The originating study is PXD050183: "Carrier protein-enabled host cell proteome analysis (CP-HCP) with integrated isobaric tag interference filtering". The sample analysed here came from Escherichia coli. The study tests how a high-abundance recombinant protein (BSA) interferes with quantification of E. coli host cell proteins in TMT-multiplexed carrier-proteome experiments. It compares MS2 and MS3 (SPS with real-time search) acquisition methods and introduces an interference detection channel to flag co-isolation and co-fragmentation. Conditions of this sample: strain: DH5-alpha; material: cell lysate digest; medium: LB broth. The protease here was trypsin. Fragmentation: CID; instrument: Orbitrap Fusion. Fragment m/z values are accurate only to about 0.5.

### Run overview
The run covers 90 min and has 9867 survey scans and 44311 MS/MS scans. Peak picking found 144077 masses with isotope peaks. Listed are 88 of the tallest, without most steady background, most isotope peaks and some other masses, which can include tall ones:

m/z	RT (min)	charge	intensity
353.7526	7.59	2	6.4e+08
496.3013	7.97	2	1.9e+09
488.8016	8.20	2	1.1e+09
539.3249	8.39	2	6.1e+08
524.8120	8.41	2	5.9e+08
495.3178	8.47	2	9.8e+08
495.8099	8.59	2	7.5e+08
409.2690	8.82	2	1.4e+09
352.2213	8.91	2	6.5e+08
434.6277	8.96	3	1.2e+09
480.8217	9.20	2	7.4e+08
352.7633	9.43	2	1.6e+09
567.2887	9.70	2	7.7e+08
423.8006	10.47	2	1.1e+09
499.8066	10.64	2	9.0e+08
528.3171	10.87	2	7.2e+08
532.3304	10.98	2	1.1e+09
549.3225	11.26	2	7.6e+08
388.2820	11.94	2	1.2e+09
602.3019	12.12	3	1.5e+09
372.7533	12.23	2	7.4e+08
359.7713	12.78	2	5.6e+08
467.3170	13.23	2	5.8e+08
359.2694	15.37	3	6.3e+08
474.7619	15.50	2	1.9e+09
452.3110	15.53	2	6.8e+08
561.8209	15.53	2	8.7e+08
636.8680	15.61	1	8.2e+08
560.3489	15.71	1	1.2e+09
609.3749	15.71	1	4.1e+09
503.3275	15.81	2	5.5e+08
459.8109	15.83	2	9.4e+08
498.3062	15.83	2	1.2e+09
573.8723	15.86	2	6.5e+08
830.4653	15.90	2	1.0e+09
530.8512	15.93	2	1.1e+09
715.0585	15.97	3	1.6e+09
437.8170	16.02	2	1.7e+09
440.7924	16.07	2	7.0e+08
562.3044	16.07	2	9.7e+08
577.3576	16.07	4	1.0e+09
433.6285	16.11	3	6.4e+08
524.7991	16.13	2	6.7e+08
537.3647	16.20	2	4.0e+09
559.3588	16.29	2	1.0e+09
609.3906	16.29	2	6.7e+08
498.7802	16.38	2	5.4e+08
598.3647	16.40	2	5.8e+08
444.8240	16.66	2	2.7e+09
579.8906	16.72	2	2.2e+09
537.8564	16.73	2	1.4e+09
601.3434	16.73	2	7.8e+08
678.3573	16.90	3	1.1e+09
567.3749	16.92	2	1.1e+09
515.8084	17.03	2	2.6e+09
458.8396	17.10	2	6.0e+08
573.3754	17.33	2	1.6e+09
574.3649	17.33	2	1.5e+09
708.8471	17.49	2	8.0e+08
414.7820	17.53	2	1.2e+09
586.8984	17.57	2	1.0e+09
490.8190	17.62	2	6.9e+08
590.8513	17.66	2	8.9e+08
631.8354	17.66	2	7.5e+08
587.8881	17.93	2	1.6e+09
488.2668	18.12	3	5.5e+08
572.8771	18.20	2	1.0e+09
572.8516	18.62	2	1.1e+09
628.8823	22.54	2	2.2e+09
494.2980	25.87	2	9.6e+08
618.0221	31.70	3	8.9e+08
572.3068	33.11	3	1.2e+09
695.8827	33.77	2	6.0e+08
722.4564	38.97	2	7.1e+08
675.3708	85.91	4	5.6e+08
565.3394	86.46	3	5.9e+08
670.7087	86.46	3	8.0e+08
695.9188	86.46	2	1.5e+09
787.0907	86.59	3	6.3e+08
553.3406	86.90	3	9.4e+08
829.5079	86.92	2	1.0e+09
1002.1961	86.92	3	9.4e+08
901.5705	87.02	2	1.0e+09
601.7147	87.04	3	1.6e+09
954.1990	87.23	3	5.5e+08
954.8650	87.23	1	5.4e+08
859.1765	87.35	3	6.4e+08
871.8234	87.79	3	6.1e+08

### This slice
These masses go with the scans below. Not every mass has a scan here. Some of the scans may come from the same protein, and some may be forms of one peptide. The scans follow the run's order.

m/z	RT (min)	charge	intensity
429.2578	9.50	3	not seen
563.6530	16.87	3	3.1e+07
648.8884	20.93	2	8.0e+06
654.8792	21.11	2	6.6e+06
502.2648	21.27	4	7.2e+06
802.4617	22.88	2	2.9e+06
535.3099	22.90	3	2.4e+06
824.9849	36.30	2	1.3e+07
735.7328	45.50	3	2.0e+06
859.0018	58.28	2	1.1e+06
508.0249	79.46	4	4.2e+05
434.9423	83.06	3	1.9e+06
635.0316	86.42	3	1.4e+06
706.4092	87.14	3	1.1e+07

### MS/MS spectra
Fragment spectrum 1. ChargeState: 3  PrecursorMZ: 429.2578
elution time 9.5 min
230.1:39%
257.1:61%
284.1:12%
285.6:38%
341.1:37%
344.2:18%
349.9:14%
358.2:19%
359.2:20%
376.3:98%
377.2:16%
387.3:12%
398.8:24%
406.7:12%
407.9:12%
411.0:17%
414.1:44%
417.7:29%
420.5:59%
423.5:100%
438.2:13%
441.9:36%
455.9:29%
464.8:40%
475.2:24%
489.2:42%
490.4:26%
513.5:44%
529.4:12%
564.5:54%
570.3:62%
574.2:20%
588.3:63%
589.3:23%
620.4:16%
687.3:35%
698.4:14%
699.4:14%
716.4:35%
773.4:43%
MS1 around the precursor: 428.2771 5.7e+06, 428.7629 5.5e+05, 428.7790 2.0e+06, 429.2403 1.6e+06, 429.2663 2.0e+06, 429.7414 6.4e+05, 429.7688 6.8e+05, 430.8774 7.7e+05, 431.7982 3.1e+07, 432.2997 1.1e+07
First choice: (tmt)-QMVQGHK(tmt) (99%)
Peak labels: 376.3 -> y1, 570.3 -> y3, 698.4 -> y4, 464.8 -> y6++, 358.2 -> b1, 489.2 -> b2, 588.3 -> b3, 716.4 -> b4, 773.4 -> b5, 387.3 -> b5++, 455.9 -> b6++, 349.9 -> y4++ or b4-H2O++, 359.2 -> b4++ or y1-NH3, 423.5 -> prec-H2O+++, 377.2 -> y1 M+1, 589.3 -> b3 M+1

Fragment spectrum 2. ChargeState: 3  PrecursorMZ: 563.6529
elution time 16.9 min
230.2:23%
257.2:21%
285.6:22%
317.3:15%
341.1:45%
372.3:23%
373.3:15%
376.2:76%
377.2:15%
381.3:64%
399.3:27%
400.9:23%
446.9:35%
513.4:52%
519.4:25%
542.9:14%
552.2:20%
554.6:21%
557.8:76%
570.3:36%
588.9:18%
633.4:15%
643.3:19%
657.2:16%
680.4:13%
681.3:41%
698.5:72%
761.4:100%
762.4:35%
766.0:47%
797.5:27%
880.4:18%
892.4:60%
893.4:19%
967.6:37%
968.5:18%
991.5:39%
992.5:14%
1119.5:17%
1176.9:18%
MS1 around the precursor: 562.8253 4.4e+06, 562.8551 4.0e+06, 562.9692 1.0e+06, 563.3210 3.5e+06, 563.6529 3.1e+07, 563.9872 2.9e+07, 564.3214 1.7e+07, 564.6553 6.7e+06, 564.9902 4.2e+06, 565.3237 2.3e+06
Relative to scan 1, this peptide measures about 403.19 Da heavier. The peaks in common include scan 1's y1, y3 and y4. Moved by the same mass, divided by the ion's charge: that scan's b1 to 761.4 (b5 here), b2 to 892.4 (b6 here), b3 to 991.5 (b7 here), b4 to 1119.5 (b8 here), b5++ to 588.9 (b9++ here).
First choice: (tmt)-AAFNQMVQGHK(tmt) (99%)
Peak labels: 376.2 -> y1, 513.4 -> y2, 257.2 -> y2++, 570.3 -> y3, 285.6 -> y3++, 698.5 -> y4, 797.5 -> y5, 399.3 -> y5++, 372.3 -> b2, 519.4 -> b3, 633.4 -> b4, 317.3 -> b4++, 761.4 -> b5, 381.3 -> b5++, 892.4 -> b6, 446.9 -> b6++, 991.5 -> b7, 1119.5 -> b8, 588.9 -> b9++, 657.2 -> b10++, 680.4 -> y4-H2O, 681.3 -> y4-NH3, 557.8 -> prec-H2O+++, 377.2 -> y1 M+1, 762.4 -> b5 M+1, 893.4 -> b6 M+1, 992.5 -> b7 M+1

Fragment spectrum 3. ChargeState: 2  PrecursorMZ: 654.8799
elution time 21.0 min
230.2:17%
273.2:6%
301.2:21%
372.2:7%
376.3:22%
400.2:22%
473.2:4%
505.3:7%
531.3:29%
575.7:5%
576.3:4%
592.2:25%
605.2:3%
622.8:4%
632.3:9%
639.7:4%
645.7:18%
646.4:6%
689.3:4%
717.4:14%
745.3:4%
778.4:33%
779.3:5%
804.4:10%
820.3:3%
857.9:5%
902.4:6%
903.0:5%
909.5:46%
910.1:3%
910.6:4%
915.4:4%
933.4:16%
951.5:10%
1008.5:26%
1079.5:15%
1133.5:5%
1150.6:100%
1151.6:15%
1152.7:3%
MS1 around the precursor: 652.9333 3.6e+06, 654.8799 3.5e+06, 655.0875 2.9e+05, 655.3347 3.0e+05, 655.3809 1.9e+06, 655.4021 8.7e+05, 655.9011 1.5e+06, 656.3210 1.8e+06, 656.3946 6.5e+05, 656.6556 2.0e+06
First choice: (tmt)-AVMWSEK(tmt) (99%)
Peak labels: 376.3 -> y1, 505.3 -> y2, 592.2 -> y3, 778.4 -> y4, 909.5 -> y5, 1008.5 -> y6, 301.2 -> b1, 400.2 -> b2, 531.3 -> b3, 717.4 -> b4, 804.4 -> b5, 933.4 -> b6, 915.4 -> b6-H2O, 273.2 -> a1, 372.2 -> a2, 645.7 -> prec-H2O++, 779.3 -> y4 M+1

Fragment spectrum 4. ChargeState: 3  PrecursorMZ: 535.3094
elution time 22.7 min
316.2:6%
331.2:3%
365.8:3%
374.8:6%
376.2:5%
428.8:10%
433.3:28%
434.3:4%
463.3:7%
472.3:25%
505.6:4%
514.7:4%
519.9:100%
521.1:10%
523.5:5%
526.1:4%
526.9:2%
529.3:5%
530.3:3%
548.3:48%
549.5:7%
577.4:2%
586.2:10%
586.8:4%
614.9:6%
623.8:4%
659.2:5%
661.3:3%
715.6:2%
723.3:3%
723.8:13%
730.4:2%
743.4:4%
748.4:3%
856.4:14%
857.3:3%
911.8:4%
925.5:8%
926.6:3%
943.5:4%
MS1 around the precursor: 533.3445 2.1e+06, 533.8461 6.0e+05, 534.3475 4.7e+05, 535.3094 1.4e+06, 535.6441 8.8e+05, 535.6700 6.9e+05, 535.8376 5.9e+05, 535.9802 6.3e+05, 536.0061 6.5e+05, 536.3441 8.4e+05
First choice: (tmt)-NVNDALSIDGK(tmt) (99%)
Peak labels: 376.2 -> y1, 433.3 -> y2, 548.3 -> y3, 661.3 -> y4, 331.2 -> y4++, 748.4 -> y5, 374.8 -> y5++, 743.4 -> b5, 856.4 -> b6, 428.8 -> b6++, 943.5 -> b7, 472.3 -> b7++, 586.2 -> b9++, 614.9 -> b10++, 730.4 -> y5-H2O, 925.5 -> b7-H2O, 519.9 -> b8-H2O++, 316.2 -> a1, 434.3 -> y2 M+1, 549.5 -> y3 M+1, 857.3 -> b6 M+1, 926.6 -> b7-H2O M+1

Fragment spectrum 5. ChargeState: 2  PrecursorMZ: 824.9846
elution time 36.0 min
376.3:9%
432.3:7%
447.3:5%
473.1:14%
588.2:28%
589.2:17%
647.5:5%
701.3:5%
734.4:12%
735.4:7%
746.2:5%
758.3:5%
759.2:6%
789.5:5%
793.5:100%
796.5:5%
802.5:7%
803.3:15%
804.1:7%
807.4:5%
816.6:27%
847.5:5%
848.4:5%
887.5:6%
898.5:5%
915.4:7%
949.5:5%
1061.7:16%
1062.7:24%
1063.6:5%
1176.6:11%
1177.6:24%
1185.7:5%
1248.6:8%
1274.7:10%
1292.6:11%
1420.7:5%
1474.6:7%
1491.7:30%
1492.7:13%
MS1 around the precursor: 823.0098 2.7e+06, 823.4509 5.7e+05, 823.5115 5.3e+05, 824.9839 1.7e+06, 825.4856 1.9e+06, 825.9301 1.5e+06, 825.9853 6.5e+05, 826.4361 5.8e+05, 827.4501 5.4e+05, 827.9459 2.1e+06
First choice: (tmt)-QDDLTISSLAK(tmt) (99%)
Peak labels: 376.3 -> y1, 447.3 -> y2, 647.5 -> y4, 734.4 -> y5, 847.5 -> y6, 1061.7 -> y8, 1176.6 -> y9, 473.1 -> b2, 588.2 -> b3, 701.3 -> b4, 802.5 -> b5, 915.4 -> b6, 1274.7 -> y10-NH3, 898.5 -> b6-NH3, 1185.7 -> b9-NH3, 887.5 -> a6, 735.4 -> y5 M+1

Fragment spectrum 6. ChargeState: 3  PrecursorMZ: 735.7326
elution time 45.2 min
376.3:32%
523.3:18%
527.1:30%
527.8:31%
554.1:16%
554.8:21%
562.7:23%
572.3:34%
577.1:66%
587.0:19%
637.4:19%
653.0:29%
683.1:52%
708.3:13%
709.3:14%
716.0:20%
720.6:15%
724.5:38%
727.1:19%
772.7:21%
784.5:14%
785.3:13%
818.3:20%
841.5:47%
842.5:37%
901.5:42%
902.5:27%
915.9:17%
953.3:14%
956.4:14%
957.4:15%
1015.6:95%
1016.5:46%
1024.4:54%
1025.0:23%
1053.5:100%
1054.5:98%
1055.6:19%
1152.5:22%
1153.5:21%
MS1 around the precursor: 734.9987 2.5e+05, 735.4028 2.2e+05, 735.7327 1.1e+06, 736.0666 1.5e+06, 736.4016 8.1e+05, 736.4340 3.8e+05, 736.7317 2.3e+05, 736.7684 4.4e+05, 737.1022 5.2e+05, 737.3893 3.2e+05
First choice: (tmt)-ALTGSLENHPDGFNFK(tmt) (99%)
Peak labels: 376.3 -> y1, 523.3 -> y2, 637.4 -> y3, 784.5 -> y4, 841.5 -> y5, 956.4 -> y6, 1053.5 -> y7, 653.0 -> y9++, 953.3 -> y15++, 572.3 -> b4, 901.5 -> b7, 1015.6 -> b8, 1152.5 -> b9, 577.1 -> b9++, 683.1 -> b11++, 915.9 -> b15++, 587.0 -> y8-H2O++, 708.3 -> y10-H2O++, 902.5 -> b7 M+1, 1016.5 -> b8 M+1

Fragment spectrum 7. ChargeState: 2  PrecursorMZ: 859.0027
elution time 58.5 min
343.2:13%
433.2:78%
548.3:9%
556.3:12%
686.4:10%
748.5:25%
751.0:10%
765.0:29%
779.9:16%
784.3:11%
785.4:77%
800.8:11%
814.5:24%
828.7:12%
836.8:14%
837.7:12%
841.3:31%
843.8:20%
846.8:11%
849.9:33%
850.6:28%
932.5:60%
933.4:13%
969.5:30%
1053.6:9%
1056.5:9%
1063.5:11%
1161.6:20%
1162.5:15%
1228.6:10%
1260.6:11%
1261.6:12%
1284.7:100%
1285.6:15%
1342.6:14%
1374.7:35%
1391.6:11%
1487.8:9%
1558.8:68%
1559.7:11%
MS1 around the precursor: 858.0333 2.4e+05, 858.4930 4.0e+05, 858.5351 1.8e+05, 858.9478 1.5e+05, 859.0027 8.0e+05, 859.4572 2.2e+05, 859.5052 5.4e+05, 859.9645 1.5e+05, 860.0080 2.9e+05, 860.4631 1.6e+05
Compared with scan 4, this peptide measures about 113.08 Da heavier. Shared peaks include scan 4's y2, y3 and y5. Moved by the same mass: that scan's b6 to 969.5 (b7 here), b7 to 1056.5 (b8 here).
First choice: (tmt)-LNVNDALSIDGK(tmt) (99%)
Peak labels: 433.2 -> y2, 548.3 -> y3, 748.5 -> y5, 932.5 -> y7, 1161.6 -> y9, 1260.6 -> y10, 1374.7 -> y11, 343.2 -> b1, 556.3 -> b3, 785.4 -> b5, 969.5 -> b7, 1056.5 -> b8, 1284.7 -> b10, 849.9 -> prec-H2O++, 933.4 -> y7 M+1, 1162.5 -> y9 M+1, 1285.6 -> b10 M+1

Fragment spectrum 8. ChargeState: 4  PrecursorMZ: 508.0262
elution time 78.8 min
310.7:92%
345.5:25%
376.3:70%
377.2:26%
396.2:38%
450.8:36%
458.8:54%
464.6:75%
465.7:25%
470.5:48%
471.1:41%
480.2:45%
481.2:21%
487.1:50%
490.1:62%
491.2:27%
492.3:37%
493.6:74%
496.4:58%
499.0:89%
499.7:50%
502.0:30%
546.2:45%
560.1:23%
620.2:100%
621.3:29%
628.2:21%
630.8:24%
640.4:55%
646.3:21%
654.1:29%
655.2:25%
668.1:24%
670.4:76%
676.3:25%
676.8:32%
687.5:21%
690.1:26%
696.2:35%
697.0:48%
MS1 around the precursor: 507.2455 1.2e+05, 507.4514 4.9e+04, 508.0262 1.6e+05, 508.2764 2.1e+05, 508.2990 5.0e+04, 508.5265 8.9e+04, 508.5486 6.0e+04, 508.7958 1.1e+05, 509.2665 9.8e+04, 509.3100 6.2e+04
First choice: (tmt)-SNQMTGLFSTIDEK(tmt) (60%); alternatively none of these (40%)
Peak labels: 376.3 -> y1, 670.4 -> y10++, 620.2 -> y3 or y9++, 377.2 -> y1 M+1

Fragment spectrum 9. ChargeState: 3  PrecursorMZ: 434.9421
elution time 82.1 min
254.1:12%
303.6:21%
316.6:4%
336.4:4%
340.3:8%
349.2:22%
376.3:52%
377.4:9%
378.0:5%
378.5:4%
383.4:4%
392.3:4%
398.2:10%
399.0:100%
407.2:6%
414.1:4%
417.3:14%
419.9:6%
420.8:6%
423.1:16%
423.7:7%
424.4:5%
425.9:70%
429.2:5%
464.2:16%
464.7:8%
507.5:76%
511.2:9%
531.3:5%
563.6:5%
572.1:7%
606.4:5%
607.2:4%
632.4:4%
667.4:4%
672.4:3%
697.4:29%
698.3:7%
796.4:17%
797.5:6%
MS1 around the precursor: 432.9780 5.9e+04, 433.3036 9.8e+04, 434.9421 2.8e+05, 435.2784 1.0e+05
First choice: (tmt)-LPAWVMK(tmt) (95%)
Peak labels: 376.3 -> y1, 507.5 -> y2, 254.1 -> y2++, 606.4 -> y3, 303.6 -> y3++, 511.2 -> b3, 697.4 -> b4, 349.2 -> b4++, 796.4 -> b5, 399.0 -> b5++, 464.2 -> b6++, 377.4 -> y1 M+1, 698.3 -> b4 M+1, 797.5 -> b5 M+1

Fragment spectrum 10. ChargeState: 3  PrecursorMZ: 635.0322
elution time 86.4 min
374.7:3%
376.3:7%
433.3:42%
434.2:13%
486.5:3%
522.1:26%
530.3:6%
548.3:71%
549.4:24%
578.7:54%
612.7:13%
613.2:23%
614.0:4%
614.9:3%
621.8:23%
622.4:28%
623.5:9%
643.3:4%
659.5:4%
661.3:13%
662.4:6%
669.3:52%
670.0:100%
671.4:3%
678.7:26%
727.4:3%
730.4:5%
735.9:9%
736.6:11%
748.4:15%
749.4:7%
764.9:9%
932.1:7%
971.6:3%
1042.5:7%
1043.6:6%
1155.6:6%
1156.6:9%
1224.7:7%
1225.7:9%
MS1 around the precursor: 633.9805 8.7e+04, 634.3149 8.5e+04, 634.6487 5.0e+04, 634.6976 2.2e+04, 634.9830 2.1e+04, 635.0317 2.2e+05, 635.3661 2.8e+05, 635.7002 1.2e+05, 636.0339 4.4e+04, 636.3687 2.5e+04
Compared with scan 7, this peptide measures about 186.08 Da heavier. The peaks in common include that scan's y2, y3 and y5. Moved by the same mass: that scan's b5 to 971.6 (b6 here), b7 to 1155.6 (b8 here).
First choice: (tmt)-WLNVNDALSIDGK(tmt) (99%)
Peak labels: 376.3 -> y1, 433.3 -> y2, 548.3 -> y3, 661.3 -> y4, 748.4 -> y5, 374.7 -> y5++, 971.6 -> b6, 486.5 -> b6++, 1042.5 -> b7, 522.1 -> b7++, 1155.6 -> b8, 578.7 -> b8++, 764.9 -> b12++, 530.3 -> y3-H2O, 730.4 -> y5-H2O, 1224.7 -> b9-H2O, 612.7 -> b9-H2O++, 669.3 -> b10-H2O++, 621.8 -> b9++ or y10-H2O++, 678.7 -> b10++ or y11-H2O++, 434.2 -> y2 M+1, 549.4 -> y3 M+1, 662.4 -> y4 M+1, 749.4 -> y5 M+1, 1043.6 -> b7 M+1

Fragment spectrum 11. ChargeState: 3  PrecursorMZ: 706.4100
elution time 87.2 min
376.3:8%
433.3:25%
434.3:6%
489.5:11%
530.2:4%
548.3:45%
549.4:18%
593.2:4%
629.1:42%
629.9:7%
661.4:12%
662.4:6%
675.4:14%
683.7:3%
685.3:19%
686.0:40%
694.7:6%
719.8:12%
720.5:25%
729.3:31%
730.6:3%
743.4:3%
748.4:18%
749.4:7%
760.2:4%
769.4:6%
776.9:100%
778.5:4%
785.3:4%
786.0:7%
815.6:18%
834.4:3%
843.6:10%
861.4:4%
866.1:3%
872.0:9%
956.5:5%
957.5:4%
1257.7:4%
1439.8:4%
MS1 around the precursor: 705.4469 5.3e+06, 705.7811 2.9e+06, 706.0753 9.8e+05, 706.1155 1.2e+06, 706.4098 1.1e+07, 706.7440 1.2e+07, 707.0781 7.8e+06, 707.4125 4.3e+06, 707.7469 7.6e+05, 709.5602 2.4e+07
Against scan 10, this peptide measures about 214.13 Da heavier. Shared peaks include scan 10's y1, y2, y3, y4 and y5. Moved by the same mass, divided by the ion's charge: that scan's b6++ to 593.2 (b8++ here), b7++ to 629.1 (b9++ here), b8++ to 685.3 (b10++ here).
First choice: (tmt)-LTWLNVNDALSIDGK(tmt) (99%)
Peak labels: 376.3 -> y1, 433.3 -> y2, 548.3 -> y3, 661.4 -> y4, 748.4 -> y5, 861.4 -> y6, 743.4 -> b4, 956.5 -> b6, 593.2 -> b8++, 629.1 -> b9++, 685.3 -> b10++, 729.3 -> b11++, 785.3 -> b12++, 530.2 -> y3-H2O, 1439.8 -> b11-NH3, 719.8 -> b11-H2O++, 776.9 -> b12-H2O++ or b12-NH3++, 434.3 -> y2 M+1, 549.4 -> y3 M+1, 662.4 -> y4 M+1, 749.4 -> y5 M+1

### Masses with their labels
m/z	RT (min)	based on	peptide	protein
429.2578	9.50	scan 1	(tmt)-QMVQGHK(tmt)	ivy
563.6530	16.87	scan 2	(tmt)-AAFNQMVQGHK(tmt)	ivy
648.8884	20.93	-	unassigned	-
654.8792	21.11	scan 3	(tmt)-AVMWSEK(tmt)	ivy
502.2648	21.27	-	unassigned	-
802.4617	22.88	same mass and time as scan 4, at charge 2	(tmt)-NVNDALSIDGK(tmt)	ivy
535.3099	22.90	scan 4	(tmt)-NVNDALSIDGK(tmt)	ivy
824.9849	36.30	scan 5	(tmt)-QDDLTISSLAK(tmt)	ivy
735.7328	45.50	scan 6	(tmt)-ALTGSLENHPDGFNFK(tmt)	ivy
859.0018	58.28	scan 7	(tmt)-LNVNDALSIDGK(tmt)	ivy
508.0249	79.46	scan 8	(tmt)-SNQMTGLFSTIDEK(tmt) (uncertain)	ivy, if the peptide is right
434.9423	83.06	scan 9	(tmt)-LPAWVMK(tmt)	ivy
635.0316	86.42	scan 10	(tmt)-WLNVNDALSIDGK(tmt)	ivy
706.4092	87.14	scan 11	(tmt)-LTWLNVNDALSIDGK(tmt)	ivy

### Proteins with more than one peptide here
- Scans 1, 2, 3, 4, 5, 6, 7, 9, 10 and 11: 10 peptides of Inhibitor of vertebrate lysozyme (ivy, P0AD60). These scans cover residues 29-39, 45-62, 96-102, 122-136 and 142-157 of its 157 residues. Scan 8 may belong here too.